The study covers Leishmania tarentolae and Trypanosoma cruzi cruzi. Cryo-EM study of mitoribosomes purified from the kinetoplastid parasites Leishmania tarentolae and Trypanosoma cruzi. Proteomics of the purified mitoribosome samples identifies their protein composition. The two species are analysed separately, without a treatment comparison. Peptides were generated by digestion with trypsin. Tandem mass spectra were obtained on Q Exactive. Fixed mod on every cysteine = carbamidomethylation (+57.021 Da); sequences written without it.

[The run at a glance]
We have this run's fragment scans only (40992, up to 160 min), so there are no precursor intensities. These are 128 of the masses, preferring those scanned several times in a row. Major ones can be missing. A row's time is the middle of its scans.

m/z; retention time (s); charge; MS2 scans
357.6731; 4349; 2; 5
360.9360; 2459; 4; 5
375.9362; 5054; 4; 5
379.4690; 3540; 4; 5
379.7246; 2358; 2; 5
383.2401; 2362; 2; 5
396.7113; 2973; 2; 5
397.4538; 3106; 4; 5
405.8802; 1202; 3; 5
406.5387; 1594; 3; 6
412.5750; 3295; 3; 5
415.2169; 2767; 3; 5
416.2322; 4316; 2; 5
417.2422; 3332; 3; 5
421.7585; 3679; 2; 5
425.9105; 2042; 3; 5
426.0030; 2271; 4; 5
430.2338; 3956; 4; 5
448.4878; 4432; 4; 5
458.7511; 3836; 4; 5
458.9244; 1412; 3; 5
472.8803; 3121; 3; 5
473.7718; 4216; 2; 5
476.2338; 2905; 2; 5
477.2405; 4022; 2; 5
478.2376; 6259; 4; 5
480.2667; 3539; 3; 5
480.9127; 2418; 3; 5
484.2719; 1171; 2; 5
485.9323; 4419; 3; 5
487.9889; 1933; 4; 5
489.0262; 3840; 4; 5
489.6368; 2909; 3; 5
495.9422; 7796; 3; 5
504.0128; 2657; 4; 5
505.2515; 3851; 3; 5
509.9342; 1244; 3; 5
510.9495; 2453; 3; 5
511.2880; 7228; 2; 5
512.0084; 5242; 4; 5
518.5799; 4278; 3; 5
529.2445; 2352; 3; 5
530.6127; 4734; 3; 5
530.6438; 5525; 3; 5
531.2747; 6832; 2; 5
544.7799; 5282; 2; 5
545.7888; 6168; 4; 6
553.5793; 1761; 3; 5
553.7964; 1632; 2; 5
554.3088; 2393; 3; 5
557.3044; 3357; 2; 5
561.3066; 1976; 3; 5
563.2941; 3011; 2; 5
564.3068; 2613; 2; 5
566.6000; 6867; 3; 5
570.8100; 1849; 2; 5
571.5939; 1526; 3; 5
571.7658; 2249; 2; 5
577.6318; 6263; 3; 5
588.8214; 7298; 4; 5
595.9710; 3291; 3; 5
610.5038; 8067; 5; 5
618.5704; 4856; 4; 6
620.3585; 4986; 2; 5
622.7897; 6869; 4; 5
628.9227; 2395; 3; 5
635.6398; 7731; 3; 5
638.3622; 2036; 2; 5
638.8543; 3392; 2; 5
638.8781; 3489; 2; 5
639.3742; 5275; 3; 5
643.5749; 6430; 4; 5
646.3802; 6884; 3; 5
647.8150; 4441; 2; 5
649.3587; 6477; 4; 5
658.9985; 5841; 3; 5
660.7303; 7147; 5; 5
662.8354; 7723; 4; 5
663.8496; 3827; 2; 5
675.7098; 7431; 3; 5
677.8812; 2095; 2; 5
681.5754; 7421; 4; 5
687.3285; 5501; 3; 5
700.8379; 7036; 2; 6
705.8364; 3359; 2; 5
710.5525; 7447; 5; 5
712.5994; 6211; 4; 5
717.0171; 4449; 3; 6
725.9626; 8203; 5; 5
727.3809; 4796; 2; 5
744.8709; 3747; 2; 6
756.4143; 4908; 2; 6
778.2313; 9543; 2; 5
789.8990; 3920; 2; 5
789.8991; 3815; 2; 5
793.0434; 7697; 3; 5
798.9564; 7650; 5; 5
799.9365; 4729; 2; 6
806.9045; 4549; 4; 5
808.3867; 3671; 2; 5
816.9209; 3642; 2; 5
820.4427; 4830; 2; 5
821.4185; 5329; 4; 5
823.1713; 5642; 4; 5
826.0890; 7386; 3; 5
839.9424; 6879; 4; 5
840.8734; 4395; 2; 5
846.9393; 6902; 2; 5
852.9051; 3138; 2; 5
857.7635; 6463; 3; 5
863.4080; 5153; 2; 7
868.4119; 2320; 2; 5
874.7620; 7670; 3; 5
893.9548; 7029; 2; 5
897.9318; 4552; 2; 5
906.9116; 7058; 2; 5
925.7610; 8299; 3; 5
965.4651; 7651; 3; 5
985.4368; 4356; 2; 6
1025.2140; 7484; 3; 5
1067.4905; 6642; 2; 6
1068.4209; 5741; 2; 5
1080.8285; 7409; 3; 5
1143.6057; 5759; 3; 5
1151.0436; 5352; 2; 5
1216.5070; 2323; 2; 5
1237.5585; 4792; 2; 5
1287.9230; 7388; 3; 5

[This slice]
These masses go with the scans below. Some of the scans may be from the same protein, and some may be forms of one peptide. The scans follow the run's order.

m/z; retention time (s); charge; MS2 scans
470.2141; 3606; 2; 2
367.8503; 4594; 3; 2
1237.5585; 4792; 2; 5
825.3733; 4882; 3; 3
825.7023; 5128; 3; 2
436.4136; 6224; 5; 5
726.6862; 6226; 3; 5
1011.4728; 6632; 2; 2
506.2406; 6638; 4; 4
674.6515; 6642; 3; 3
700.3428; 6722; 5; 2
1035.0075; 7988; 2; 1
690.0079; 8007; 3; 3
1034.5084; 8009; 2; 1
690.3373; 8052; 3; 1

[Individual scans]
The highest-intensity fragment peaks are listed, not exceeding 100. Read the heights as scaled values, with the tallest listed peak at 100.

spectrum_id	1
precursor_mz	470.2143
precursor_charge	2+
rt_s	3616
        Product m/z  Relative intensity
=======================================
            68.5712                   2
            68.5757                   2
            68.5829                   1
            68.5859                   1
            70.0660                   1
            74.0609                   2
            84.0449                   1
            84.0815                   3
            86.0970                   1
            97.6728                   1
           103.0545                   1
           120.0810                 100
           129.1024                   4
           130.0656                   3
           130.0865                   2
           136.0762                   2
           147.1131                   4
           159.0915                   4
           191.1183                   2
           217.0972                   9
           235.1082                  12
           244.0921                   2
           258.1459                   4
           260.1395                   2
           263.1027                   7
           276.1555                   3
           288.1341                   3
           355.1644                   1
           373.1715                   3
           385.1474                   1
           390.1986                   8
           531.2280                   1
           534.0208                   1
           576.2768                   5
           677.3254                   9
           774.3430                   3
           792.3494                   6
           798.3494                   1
Interpretation: FDTWNEK, 99%
Peak assignments: 120.0810 = immonium F, 235.1082 = a_2, 677.3254 = y_5, 390.1986 = y_3, 263.1027 = b_2, 792.3494 = y_6, 576.2768 = y_4, 159.0915 = immonium W, 129.1024 = y_1-18, 147.1131 = y_1, 258.1459 = y_2-18, 774.3430 = y_6-18, 288.1341 = internal TW, 84.0815 = immonium K-17, 373.1715 = y_3-17, 276.1555 = y_2, 74.0609 = immonium T, 130.0865 = y_1-17, 260.1395 = internal TW-28, 244.0921 = internal NE, 84.0449 = immonium E-18

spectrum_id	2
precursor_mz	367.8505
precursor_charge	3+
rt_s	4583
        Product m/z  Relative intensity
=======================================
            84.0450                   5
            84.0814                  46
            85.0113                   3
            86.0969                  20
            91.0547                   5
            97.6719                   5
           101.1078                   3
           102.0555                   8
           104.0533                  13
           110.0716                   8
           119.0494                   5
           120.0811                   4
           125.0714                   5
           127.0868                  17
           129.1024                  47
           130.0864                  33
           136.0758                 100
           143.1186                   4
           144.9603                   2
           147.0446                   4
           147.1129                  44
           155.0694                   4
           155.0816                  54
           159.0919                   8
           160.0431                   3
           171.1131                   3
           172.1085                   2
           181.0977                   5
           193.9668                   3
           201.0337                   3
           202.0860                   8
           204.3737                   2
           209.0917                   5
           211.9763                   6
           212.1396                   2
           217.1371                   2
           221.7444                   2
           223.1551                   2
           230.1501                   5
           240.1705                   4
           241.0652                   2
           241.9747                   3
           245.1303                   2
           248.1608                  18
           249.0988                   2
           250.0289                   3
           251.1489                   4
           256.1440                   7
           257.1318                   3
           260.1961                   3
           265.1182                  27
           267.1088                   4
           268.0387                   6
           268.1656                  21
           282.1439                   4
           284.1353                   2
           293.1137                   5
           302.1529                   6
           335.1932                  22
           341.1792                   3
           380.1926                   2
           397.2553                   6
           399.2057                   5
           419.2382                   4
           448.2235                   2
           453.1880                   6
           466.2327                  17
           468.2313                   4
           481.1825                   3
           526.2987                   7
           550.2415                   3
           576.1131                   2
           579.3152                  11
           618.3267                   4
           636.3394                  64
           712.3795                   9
Interpretation: YEPWEHLK, 99%
Peak assignments: 136.0758 = immonium Y, 129.1024 = y_1-18, 84.0814 = immonium K-17, 147.1129 = y_1, 130.0864 = y_1-17, 265.1182 = a_2, 86.0969 = immonium L/I, 712.3795 = y_5, 159.0919 = immonium W, 110.0716 = immonium H, 102.0555 = immonium E, 526.2987 = y_4, 453.1880 = internal WEH, 397.2553 = y_3, 84.0450 = immonium E-18, 293.1137 = b_2, 260.1961 = y_2, 550.2415 = internal PWEH, 101.1078 = immonium K, 380.1926 = internal EHL

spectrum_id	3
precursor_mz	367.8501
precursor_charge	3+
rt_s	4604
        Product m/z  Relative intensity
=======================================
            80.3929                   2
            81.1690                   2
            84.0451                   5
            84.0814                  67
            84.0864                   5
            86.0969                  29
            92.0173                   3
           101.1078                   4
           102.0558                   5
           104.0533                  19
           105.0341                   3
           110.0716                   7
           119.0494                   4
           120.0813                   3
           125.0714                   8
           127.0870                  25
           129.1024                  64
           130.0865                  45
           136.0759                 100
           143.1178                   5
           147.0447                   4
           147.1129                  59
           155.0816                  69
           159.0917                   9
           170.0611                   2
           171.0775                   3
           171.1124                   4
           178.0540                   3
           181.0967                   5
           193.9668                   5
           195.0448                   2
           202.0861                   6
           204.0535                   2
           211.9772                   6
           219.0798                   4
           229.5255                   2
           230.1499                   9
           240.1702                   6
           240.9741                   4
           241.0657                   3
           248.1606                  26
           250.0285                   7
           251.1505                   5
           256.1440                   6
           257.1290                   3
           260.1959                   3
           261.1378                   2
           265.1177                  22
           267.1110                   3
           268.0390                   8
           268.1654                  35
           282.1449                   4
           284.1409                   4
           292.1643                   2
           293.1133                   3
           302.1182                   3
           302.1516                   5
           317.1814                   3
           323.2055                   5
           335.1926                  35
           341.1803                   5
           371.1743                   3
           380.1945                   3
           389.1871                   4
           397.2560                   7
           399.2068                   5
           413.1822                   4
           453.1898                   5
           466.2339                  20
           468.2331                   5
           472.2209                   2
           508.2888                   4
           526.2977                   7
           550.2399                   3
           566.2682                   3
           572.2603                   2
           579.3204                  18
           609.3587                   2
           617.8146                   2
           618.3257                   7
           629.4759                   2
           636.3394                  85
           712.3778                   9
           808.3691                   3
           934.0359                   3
Same precursor as scan 2 and at about the same time. The peaks in common include that scan's b_2, y_1, y_2, y_3, y_4 and y_5.
Interpretation: YEPWEHLK, 99%
Peak assignments: 136.0759 = immonium Y, 84.0814 = immonium K-17, 129.1024 = y_1-18, 147.1129 = y_1, 130.0865 = y_1-17, 86.0969 = immonium L/I, 265.1177 = a_2, 712.3778 = y_5, 159.0917 = immonium W, 110.0716 = immonium H, 526.2977 = y_4, 397.2560 = y_3, 102.0558 = immonium E, 453.1898 = internal WEH, 84.0451 = immonium E-18, 508.2888 = y_4-18, 101.1078 = immonium K, 413.1822 = internal EPW, 260.1959 = y_2, 566.2682 = internal WEHL, 550.2399 = internal PWEH, 293.1133 = b_2, 380.1945 = internal EHL

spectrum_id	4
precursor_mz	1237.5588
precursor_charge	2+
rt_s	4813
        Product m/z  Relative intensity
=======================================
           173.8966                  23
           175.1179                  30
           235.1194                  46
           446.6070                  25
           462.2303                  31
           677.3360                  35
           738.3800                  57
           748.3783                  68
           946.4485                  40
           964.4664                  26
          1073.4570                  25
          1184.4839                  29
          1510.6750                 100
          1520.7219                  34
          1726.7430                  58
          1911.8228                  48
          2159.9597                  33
Interpretation: TLNPHNASEPTQDDTDYLSAER, 90%
Peak assignments: 1510.6750 = y_13, 748.3783 = b_7, 1726.7430 = y_15, 738.3800 = y_6, 1911.8228 = y_17, 235.1194 = internal PH, 946.4485 = b_9-18, 677.3360 = b_6, 462.2303 = y_4, 175.1179 = y_1, 1184.4839 = y_10, 964.4664 = b_9, 1073.4570 = y_19(2+)

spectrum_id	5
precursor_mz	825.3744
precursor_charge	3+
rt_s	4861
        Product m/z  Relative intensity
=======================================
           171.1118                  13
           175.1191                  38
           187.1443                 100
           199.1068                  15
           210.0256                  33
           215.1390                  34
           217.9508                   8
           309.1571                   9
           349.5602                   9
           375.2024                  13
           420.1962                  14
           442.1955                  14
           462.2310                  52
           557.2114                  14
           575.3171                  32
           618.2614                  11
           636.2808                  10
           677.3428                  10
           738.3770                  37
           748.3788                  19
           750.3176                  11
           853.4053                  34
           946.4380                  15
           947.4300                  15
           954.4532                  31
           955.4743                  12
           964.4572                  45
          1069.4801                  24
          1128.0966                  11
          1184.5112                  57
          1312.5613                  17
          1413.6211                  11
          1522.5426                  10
The same neutral mass as scan 4, in a different charge state. Recurring here: scan 4's b_6, b_7, b_9, y_1, y_4 and y_6.
Interpretation: TLNPHNASEPTQDDTDYLSAER, 99%
Peak assignments: 187.1443 = a_2, 1184.5112 = y_10, 462.2310 = y_4, 964.4572 = b_9, 175.1191 = y_1, 738.3770 = y_6, 215.1390 = b_2, 853.4053 = y_7, 575.3171 = y_5, 954.4532 = y_8, 1069.4801 = y_9, 748.3788 = b_7, 1312.5613 = y_11, 946.4380 = b_9-18, 947.4300 = b_9-17, 199.1068 = internal PT, 442.1955 = internal PTQD, 420.1962 = internal PHNA, 171.1118 = internal PT-28, 375.2024 = y_3, 1413.6211 = y_12, 677.3428 = b_6

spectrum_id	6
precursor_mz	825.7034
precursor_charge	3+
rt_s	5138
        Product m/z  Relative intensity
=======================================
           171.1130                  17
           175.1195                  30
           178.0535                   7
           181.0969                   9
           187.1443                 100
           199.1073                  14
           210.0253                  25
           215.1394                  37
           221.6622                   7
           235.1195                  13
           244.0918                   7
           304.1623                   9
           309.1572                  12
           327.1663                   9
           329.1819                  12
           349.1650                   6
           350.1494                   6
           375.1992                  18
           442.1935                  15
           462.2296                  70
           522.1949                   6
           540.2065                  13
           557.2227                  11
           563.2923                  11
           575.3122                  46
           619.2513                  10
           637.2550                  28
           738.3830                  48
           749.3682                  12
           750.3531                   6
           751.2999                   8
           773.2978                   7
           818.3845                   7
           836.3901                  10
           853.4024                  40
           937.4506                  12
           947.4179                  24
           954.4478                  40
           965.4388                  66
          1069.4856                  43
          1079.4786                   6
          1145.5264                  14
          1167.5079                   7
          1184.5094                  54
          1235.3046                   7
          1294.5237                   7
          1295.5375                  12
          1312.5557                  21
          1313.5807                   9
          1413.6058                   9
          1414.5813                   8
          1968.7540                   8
Compared with scan 4, this peptide measures about 0.99 Da heavier. Recurring here: that scan's y_1, y_4, y_6 and y_10. Shifted by that mass: scan 4's b_7 to 749.3682, b_9 to 965.4388.
Interpretation: TLNPHN(deam)ASEPTQDDTDYLSAER, 95%
Peak assignments: 187.1443 = a_2, 462.2296 = y_4, 965.4388 = b_9, 1184.5094 = y_10, 738.3830 = y_6, 575.3122 = y_5, 1069.4856 = y_9, 853.4024 = y_7, 954.4478 = y_8, 215.1394 = b_2, 175.1195 = y_1, 637.2550 = internal PHN(deam)ASE, 947.4179 = b_9-18, 1312.5557 = y_11, 375.1992 = y_3, 171.1130 = internal PT-28, 442.1935 = internal PTQD, 199.1073 = internal PT, 1145.5264 = b_11-18, 235.1195 = internal PH, 329.1819 = b_3, 1295.5375 = y_11-17, 309.1572 = internal PTQ-18, 749.3682 = b_7, 557.2227 = internal PTQDD, 563.2923 = b_5, 836.3901 = b_8, 181.0969 = internal PT-18, 1413.6058 = y_12, 327.1663 = internal PTQ, 304.1623 = y_2, 244.0918 = internal QD, 818.3845 = b_8-18, 349.1650 = internal NPH

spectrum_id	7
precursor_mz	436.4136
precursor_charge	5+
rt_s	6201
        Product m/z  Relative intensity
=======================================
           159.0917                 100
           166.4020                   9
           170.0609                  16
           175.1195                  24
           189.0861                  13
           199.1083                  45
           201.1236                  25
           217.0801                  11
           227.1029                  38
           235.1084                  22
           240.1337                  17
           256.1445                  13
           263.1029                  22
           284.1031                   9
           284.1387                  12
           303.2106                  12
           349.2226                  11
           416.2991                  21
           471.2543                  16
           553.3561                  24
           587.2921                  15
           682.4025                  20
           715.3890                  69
Interpretation: FDTWNEKYEPWEHLKR, 90%
Peak assignments: 159.0917 = immonium W, 199.1083 = internal EP-28, 227.1029 = internal EP, 553.3561 = y_4, 175.1195 = y_1, 263.1029 = b_2, 235.1084 = a_2, 416.2991 = y_3, 682.4025 = y_5, 189.0861 = internal DT-28, 256.1445 = internal PW-28, 284.1387 = internal PW, 303.2106 = y_2, 217.0801 = internal DT

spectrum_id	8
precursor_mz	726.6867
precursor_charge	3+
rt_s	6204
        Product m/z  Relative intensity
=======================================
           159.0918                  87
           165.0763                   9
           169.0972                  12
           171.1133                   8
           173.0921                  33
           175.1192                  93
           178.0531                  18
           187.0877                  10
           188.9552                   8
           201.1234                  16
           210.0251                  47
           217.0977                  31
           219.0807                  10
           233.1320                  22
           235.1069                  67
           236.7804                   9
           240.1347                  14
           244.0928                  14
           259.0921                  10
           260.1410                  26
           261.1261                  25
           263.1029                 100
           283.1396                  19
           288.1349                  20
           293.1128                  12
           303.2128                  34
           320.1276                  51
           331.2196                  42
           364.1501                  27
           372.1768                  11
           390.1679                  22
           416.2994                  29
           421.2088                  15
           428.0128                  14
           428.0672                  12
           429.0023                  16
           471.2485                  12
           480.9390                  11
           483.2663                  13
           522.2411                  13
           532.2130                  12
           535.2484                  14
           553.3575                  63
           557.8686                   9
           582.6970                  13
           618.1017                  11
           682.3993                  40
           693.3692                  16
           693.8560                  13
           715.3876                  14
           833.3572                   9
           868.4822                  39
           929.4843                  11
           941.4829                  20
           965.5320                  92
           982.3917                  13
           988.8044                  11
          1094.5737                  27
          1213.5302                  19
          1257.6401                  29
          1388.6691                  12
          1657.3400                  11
The same neutral mass as scan 7, at another charge and at about the same time. Recurring here: scan 7's b_2, y_1, y_2, y_3, y_4 and y_5.
Interpretation: FDTWNEKYEPWEHLKR, 99%
Peak assignments: 263.1029 = b_2, 175.1192 = y_1, 965.5320 = y_7, 159.0918 = immonium W, 235.1069 = a_2, 553.3575 = y_4, 682.3993 = y_5, 868.4822 = y_6, 303.2128 = y_2, 1257.6401 = y_9, 416.2994 = y_3, 1094.5737 = y_8, 364.1501 = b_3, 260.1410 = internal TW-28, 390.1679 = internal YEP, 288.1349 = internal TW, 693.3692 = y_10(2+), 421.2088 = internal EKY, 244.0928 = internal NE, 535.2484 = internal NEKY, 483.2663 = y_7(2+), 293.1128 = internal YE

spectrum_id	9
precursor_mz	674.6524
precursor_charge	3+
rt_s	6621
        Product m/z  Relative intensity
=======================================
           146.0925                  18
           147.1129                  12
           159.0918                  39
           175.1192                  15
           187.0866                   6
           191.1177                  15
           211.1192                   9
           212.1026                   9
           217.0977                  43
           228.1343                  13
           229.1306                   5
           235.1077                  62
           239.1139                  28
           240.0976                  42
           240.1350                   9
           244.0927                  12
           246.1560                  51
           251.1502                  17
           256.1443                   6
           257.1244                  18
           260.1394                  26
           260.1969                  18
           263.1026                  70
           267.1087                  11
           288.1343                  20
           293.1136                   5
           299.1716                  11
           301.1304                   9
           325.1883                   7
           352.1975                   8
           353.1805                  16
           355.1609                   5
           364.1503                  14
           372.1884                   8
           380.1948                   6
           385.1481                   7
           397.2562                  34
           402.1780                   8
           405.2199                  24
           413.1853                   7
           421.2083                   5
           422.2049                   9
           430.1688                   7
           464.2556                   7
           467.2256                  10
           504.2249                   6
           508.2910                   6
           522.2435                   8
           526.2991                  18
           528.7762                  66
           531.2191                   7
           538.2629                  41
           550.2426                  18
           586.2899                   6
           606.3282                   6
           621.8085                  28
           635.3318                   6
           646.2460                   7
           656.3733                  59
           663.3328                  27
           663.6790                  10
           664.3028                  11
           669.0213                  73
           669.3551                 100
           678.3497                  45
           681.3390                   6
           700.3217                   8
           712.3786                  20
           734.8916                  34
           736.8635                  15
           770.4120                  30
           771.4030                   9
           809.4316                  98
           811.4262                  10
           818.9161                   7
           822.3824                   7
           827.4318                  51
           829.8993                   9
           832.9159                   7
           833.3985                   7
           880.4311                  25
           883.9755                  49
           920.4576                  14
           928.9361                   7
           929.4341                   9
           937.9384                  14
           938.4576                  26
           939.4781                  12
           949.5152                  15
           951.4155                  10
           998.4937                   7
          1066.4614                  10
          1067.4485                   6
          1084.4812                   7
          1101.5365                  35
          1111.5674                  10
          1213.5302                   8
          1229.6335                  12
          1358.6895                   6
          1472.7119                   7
Against scan 7, this peptide measures about 156.10 Da lighter. The peaks in common include that scan's b_2. Moved by the same mass: that scan's y_2 to 147.1129 (y_1 here), y_3 to 260.1969 (y_2 here), y_4 to 397.2562 (y_3 here), y_5 to 526.2991 (y_4 here).
Interpretation: FDTWNEKYEPWEHLK, 99%
Peak assignments: 809.4316 = y_6, 263.1026 = b_2, 235.1077 = a_2, 159.0918 = immonium W, 1101.5365 = y_8, 397.2562 = y_3, 880.4311 = y_13(2+), 405.2199 = y_6(2+), 712.3786 = y_5, 260.1969 = y_2, 526.2991 = y_4, 550.2426 = internal PWEH, 736.8635 = y_11(2+), 364.1503 = b_3, 937.9384 = y_14(2+), 920.4576 = y_7-18, 147.1129 = y_1, 1229.6335 = y_9, 1066.4614 = b_8-18, 929.4341 = y_14-17(2+), 829.8993 = y_12(2+), 402.1780 = internal TWN, 372.1884 = internal NEK, 928.9361 = y_14-18(2+), 1472.7119 = y_11, 413.1853 = internal EPW, 531.2191 = internal TWNE, 1084.4812 = b_8, 1067.4485 = b_8-17, 508.2910 = y_4-18, 380.1948 = internal EHL, 421.2083 = internal EKY

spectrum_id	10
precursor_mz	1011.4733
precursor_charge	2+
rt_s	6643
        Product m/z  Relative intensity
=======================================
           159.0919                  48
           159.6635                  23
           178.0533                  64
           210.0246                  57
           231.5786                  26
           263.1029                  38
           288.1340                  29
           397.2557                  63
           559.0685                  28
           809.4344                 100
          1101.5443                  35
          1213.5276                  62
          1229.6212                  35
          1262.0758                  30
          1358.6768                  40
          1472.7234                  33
Same neutral mass as scan 9, in a different charge state and at about the same time. The peaks in common include scan 9's b_2, y_3, y_6, y_8, y_9 and y_11.
Interpretation: FDTWNEKYEPWEHLK, 99%
Peak assignments: 809.4344 = y_6, 397.2557 = y_3, 1213.5276 = b_9, 159.0919 = immonium W, 1358.6768 = y_10, 263.1029 = b_2, 1101.5443 = y_8, 1229.6212 = y_9, 1472.7234 = y_11, 288.1340 = internal TW

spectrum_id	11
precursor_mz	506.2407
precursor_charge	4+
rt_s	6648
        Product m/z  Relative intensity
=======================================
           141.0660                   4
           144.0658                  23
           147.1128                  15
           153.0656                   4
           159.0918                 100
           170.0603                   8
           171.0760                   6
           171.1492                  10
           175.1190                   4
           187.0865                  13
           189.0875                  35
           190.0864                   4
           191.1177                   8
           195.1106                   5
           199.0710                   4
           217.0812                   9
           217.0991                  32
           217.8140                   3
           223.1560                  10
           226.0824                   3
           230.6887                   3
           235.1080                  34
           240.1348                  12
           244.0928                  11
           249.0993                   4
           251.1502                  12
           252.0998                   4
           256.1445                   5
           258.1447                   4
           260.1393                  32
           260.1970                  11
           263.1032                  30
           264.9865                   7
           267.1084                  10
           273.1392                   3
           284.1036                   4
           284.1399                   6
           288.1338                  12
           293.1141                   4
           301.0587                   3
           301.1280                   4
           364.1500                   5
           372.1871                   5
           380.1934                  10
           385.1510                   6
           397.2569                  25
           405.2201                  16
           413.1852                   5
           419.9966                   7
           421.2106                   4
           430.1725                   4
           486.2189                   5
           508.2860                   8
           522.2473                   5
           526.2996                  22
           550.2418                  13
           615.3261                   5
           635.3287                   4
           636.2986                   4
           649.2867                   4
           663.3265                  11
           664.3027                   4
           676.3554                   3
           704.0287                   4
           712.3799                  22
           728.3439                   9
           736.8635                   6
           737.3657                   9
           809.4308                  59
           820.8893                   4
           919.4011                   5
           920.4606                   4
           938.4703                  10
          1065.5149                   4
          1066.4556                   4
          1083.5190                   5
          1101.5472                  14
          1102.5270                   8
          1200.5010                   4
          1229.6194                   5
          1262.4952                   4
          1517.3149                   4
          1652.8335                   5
Same neutral mass as scan 10, in a different charge state and at about the same time. Recurring here: scan 10's b_2, y_3, y_6 and y_8.
Interpretation: FDTWNEKYEPWEHLK, 99%
Peak assignments: 159.0918 = immonium W, 809.4308 = y_6, 189.0875 = internal DT-28, 235.1080 = a_2, 260.1393 = internal TW-28, 263.1032 = b_2, 397.2569 = y_3, 526.2996 = y_4, 712.3799 = y_5, 405.2201 = y_6(2+), 147.1128 = y_1, 1101.5472 = y_8, 550.2418 = internal PWEH, 251.1502 = internal HL, 240.1348 = internal EK-18, 288.1338 = internal TW, 260.1970 = y_2, 244.0928 = internal NE, 663.3265 = internal PWEHL, 223.1560 = internal HL-28, 380.1934 = internal EHL, 938.4703 = y_7, 267.1084 = internal EH, 737.3657 = y_11(2+)+i, 217.0812 = internal DT, 728.3439 = y_11-17(2+), 508.2860 = y_4-18, 736.8635 = y_11(2+), 284.1399 = internal PW, 364.1500 = b_3, 256.1445 = internal PW-28, 1083.5190 = y_8-18, 372.1871 = internal NEK, 615.3261 = y_9(2+), 413.1852 = internal EPW, 421.2106 = internal EKY, 920.4606 = y_7-18, 820.8893 = y_12-18(2+), 293.1141 = internal YE, 1066.4556 = b_8-18, 258.1447 = internal EK, 430.1725 = internal WNE, 199.0710 = internal DT-18, 249.0993 = internal EH-18, 301.1280 = internal WN, 226.0824 = internal NE-18

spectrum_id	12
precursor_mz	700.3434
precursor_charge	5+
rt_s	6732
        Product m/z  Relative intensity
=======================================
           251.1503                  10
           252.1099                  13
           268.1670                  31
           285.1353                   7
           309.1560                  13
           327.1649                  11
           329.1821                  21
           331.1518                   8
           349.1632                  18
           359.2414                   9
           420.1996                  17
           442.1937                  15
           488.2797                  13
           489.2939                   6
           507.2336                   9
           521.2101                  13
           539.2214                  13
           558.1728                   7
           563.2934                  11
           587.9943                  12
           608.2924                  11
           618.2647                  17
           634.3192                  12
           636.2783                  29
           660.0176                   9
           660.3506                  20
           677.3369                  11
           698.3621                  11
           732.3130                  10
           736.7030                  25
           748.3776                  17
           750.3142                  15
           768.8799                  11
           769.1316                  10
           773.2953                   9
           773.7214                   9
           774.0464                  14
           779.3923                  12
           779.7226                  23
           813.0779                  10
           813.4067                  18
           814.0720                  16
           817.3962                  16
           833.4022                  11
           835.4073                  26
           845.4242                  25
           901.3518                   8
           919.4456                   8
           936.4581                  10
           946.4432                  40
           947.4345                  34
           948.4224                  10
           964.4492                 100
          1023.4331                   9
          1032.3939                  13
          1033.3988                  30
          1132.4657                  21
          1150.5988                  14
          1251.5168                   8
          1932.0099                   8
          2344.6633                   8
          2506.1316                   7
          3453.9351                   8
Compared with scan 4, this peptide measures about 1023.58 Da heavier. Shared peaks include scan 4's b_6, b_7 and b_9.
Interpretation: TLNPHNASEPTQDDTDYLSAERVALRDELAR, 90%
Peak assignments: 964.4492 = b_9, 946.4432 = b_9-18, 947.4345 = b_9-17, 636.2783 = internal PHNASE, 835.4073 = b_8, 736.7030 = y_19(3+), 845.4242 = y_22(3+), 779.7226 = y_20(3+)+i, 329.1821 = b_3, 660.3506 = y_17(3+)+i, 813.4067 = y_21(3+)+i, 349.1632 = internal NPH, 420.1996 = internal PHNA, 748.3776 = b_7, 817.3962 = b_8-18, 442.1937 = internal PTQD, 252.1099 = internal HN, 488.2797 = y_4, 309.1560 = internal PTQ-18, 587.9943 = y_15(3+), 779.3923 = y_20(3+), 327.1649 = internal PTQ, 677.3369 = b_6, 698.3621 = y_18(3+), 563.2934 = b_5, 936.4581 = a_9, 813.0779 = y_21(3+), 507.2336 = internal PHNAS, 660.0176 = y_17(3+), 359.2414 = y_3

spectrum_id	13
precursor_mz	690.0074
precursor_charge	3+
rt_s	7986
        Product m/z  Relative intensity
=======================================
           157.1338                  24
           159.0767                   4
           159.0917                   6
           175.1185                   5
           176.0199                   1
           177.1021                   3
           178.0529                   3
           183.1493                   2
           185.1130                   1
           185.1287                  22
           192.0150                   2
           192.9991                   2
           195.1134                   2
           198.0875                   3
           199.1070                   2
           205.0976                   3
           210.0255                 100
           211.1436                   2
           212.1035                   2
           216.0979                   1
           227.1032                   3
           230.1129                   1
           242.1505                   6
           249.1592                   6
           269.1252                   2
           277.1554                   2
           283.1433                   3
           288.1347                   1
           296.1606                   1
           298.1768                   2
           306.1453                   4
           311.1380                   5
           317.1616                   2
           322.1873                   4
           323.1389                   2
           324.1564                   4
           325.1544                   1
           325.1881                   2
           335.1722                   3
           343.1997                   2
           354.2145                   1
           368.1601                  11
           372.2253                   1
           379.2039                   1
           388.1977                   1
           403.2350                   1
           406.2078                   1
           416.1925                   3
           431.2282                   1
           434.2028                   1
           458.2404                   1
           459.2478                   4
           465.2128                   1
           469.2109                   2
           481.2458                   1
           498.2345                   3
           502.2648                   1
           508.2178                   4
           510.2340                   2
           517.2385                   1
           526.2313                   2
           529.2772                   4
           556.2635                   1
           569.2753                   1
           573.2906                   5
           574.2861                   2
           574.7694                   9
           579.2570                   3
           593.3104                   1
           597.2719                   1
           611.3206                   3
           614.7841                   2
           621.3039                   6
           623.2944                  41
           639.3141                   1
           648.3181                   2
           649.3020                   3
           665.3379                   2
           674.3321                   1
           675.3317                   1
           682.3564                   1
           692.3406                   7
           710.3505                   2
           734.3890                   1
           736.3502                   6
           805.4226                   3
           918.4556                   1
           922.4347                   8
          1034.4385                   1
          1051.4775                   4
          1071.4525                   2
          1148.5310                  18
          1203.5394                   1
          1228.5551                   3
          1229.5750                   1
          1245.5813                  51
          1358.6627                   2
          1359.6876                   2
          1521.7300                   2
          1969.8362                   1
Interpretation: LAGTGFYIPPEWYNHFR, 99%
Peak assignments: 1245.5813 = y_9, 623.2944 = y_9(2+), 157.1338 = a_2, 185.1287 = b_2, 1148.5310 = y_8, 368.1601 = internal GFY, 574.7694 = y_8(2+), 922.4347 = y_6, 692.3406 = b_7-18, 736.3502 = y_5, 159.0917 = immonium W, 249.1592 = internal YI-28, 242.1505 = b_3, 573.2906 = y_4, 311.1380 = internal FY, 175.1185 = y_1, 1051.4775 = y_7, 159.0767 = internal GT, 322.1873 = y_2, 324.1564 = internal PPE, 459.2478 = y_3, 306.1453 = internal TGF, 529.2772 = b_6-18, 198.0875 = internal GTG-18, 1228.5551 = y_9-17, 177.1021 = internal GF-28, 227.1032 = internal PE, 283.1433 = internal FY-28, 205.0976 = internal GF, 805.4226 = b_8-18, 1358.6627 = y_10, 195.1134 = internal PP, 325.1881 = b_4-18, 343.1997 = b_4, 199.1070 = internal PE-28, 212.1035 = internal AGT-18, 710.3505 = b_7, 183.1493 = internal IP-28, 1521.7300 = y_11, 614.7841 = y_9-17(2+), 211.1436 = internal IP, 469.2109 = internal TGFY, 277.1554 = internal YI, 510.2340 = internal PPEW, 556.2635 = y_4-17, 682.3564 = a_7, 517.2385 = y_7-18(2+), 288.1347 = internal TGF-18, 1034.4385 = y_7-17, 481.2458 = internal GFYI, 216.0979 = internal GTG, 230.1129 = internal AGT

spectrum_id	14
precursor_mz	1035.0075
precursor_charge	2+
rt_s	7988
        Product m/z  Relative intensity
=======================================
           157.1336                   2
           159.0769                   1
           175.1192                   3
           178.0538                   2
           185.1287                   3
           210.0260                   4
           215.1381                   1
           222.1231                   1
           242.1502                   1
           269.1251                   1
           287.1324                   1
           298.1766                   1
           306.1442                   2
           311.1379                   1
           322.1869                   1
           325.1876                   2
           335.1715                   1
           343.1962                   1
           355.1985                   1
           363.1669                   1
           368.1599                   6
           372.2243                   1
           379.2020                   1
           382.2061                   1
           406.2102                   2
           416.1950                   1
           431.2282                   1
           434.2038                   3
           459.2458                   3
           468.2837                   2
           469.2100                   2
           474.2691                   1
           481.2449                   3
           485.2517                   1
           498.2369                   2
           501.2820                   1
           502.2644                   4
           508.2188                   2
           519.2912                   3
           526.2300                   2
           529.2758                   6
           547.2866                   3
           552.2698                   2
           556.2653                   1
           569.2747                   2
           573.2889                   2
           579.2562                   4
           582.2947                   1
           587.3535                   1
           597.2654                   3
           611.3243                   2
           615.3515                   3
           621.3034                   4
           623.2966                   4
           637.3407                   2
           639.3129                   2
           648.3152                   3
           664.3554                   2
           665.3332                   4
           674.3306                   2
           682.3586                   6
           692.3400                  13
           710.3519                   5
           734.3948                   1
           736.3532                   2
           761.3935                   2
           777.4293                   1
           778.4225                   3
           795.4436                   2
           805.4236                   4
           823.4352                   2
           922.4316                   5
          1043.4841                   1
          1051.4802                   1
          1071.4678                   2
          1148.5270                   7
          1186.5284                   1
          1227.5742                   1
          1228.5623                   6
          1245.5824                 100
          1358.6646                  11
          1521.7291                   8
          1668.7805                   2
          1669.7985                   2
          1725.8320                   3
Interpretation: LAGTGFYIPPEWYNHFR selected as M+1, 99%
Peak assignments: 1245.5824 = y_9, 692.3400 = b_7-18, 1358.6646 = y_10, 1521.7291 = y_11, 1148.5270 = y_8, 1228.5623 = y_9-17, 682.3586 = a_7, 368.1599 = internal GFY, 529.2758 = b_6-18, 710.3519 = b_7, 922.4316 = y_6, 623.2966 = y_9(2+), 805.4236 = b_8-18, 519.2912 = a_6, 185.1287 = b_2, 547.2866 = b_6, 459.2458 = y_3, 175.1192 = y_1, 481.2449 = internal GFYI, 1725.8320 = y_13, 795.4436 = a_8, 306.1442 = internal TGF, 736.3532 = y_5, 573.2889 = y_4, 325.1876 = b_4-18, 157.1336 = a_2, 469.2100 = internal TGFY, 823.4352 = b_8, 311.1379 = internal FY, 242.1502 = b_3, 159.0769 = internal GT, 322.1869 = y_2, 343.1962 = b_4, 363.1669 = internal GTGF, 1227.5742 = y_9-18, 382.2061 = b_5-18, 556.2653 = y_4-17, 1051.4802 = y_7

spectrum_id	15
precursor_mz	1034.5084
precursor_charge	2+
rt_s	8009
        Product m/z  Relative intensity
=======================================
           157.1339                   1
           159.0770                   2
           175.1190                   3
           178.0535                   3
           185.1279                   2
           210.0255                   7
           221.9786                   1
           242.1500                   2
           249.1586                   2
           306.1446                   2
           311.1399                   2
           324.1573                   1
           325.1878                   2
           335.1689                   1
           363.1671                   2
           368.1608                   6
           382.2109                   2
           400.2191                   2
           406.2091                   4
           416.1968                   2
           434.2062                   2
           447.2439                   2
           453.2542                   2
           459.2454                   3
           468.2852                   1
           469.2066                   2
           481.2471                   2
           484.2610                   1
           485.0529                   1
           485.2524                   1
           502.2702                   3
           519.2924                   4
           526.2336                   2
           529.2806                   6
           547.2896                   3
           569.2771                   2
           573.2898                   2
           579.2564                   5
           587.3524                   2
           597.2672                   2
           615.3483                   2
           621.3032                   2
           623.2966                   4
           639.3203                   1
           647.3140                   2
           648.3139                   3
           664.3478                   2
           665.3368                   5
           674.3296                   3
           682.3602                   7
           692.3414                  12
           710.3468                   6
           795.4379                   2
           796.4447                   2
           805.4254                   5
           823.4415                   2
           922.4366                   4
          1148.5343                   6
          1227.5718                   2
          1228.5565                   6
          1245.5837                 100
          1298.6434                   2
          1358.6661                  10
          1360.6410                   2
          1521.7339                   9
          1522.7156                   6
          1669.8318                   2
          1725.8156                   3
The same neutral mass as scan 13, at another charge and at about the same time. Shared peaks include scan 13's y_3, y_4, y_6, y_8, y_9, y_9(2+), y_10 and y_11.
Interpretation: LAGTGFYIPPEWYNHFR, 99%
Peak assignments: 1245.5837 = y_9, 692.3414 = b_7-18, 1358.6661 = y_10, 1521.7339 = y_11, 682.3602 = a_7, 1228.5565 = y_9-17, 710.3468 = b_7, 368.1608 = internal GFY, 529.2806 = b_6-18, 1148.5343 = y_8, 805.4254 = b_8-18, 623.2966 = y_9(2+), 519.2924 = a_6, 922.4366 = y_6, 459.2454 = y_3, 175.1190 = y_1, 1725.8156 = y_13, 547.2896 = b_6, 325.1878 = b_4-18, 185.1279 = b_2, 306.1446 = internal TGF, 823.4415 = b_8, 311.1399 = internal FY, 242.1500 = b_3, 363.1671 = internal GTGF, 481.2471 = internal GFYI, 382.2109 = b_5-18, 795.4379 = a_8, 573.2898 = y_4, 1227.5718 = y_9-18, 400.2191 = b_5, 159.0770 = internal GT, 469.2066 = internal TGFY, 324.1573 = internal PPE, 157.1339 = a_2

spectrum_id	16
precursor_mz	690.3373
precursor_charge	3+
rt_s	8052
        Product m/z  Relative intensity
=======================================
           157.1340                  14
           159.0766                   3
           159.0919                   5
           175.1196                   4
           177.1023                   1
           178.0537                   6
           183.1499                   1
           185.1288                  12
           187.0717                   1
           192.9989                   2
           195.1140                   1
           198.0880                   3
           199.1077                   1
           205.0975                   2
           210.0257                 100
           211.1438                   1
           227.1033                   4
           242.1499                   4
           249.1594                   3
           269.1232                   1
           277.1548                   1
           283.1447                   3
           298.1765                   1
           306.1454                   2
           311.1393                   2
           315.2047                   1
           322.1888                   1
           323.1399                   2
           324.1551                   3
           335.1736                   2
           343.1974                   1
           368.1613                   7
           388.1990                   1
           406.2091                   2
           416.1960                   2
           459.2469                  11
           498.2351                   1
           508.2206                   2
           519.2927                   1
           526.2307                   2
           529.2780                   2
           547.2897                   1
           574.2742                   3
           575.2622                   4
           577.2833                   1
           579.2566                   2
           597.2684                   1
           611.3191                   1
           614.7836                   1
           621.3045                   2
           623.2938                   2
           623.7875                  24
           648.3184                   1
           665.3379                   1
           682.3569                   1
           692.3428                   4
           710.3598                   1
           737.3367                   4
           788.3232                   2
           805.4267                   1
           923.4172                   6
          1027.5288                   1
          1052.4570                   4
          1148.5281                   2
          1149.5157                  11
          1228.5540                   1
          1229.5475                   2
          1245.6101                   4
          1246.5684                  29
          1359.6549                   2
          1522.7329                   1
Against scan 15, this peptide measures about 0.99 Da heavier. Recurring here: scan 15's b_2, b_3, b_6, b_7, y_1 and y_3. Moved by the same mass, divided by the ion's charge: scan 15's y_4 to 574.2742, y_6 to 923.4172, y_8 to 1149.5157, y_9 to 1246.5684, y_9(2+) to 623.7875.
Interpretation: LAGTGFYIPPEWYN(deam)HFR, 99%
Peak assignments: 1246.5684 = y_9, 623.7875 = y_9(2+), 157.1340 = a_2, 185.1288 = b_2, 1149.5157 = y_8, 459.2469 = y_3, 368.1613 = internal GFY, 923.4172 = y_6, 159.0919 = immonium W, 692.3428 = b_7-18, 575.2622 = y_8(2+), 242.1499 = b_3, 737.3367 = y_5, 1052.4570 = y_7, 227.1033 = internal PE, 175.1196 = y_1, 159.0766 = internal GT, 574.2742 = y_4, 249.1594 = internal YI-28, 324.1551 = internal PPE, 283.1447 = internal FY-28, 311.1393 = internal FY, 205.0975 = internal GF, 306.1454 = internal TGF, 788.3232 = internal PPEWYN(deam), 1229.5475 = y_9-17, 529.2780 = b_6-18, 1359.6549 = y_10, 177.1023 = internal GF-28, 322.1888 = y_2, 199.1077 = internal PE-28, 1228.5540 = y_9-18, 547.2897 = b_6, 277.1548 = internal YI, 614.7836 = y_9-18(2+), 183.1499 = internal IP-28, 519.2927 = a_6, 710.3598 = b_7, 1522.7329 = y_11, 211.1438 = internal IP, 195.1140 = internal PP, 343.1974 = b_4, 682.3569 = a_7, 315.2047 = a_4, 805.4267 = b_8-18

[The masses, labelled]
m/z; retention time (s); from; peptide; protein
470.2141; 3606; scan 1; FDTWNEK; Uncharacterized protein (A0A640KBX9)
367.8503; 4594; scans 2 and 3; YEPWEHLK; Uncharacterized protein (A0A640KBX9)
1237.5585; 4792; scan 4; TLNPHNASEPTQDDTDYLSAER; Uncharacterized protein (A0A640KBX9)
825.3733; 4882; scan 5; TLNPHNASEPTQDDTDYLSAER; Uncharacterized protein (A0A640KBX9)
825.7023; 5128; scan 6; TLNPHN(deam)ASEPTQDDTDYLSAER; Uncharacterized protein (A0A640KBX9)
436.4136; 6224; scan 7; FDTWNEKYEPWEHLKR; Uncharacterized protein (A0A640KBX9)
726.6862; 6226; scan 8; FDTWNEKYEPWEHLKR; Uncharacterized protein (A0A640KBX9)
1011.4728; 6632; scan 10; FDTWNEKYEPWEHLK; Uncharacterized protein (A0A640KBX9)
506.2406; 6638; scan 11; FDTWNEKYEPWEHLK; Uncharacterized protein (A0A640KBX9)
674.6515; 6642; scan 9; FDTWNEKYEPWEHLK; Uncharacterized protein (A0A640KBX9)
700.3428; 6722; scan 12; TLNPHNASEPTQDDTDYLSAERVALRDELAR; Uncharacterized protein (A0A640KBX9)
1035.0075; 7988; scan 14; LAGTGFYIPPEWYNHFR selected as M+1; Uncharacterized protein (A0A640KBX9)
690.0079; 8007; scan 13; LAGTGFYIPPEWYNHFR; Uncharacterized protein (A0A640KBX9)
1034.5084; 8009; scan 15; LAGTGFYIPPEWYNHFR; Uncharacterized protein (A0A640KBX9)
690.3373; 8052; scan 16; LAGTGFYIPPEWYN(deam)HFR; Uncharacterized protein (A0A640KBX9)

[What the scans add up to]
- Scans 1, 2, 3, 4, 5, 6, 7, 8, 9, 10, 11, 12, 13, 14, 15 and 16: 7 peptides of Uncharacterized protein (LtaPh_1500700, A0A640KBX9). These scans cover residues 21-36, 40-56 and 70-100 of its 320 residues.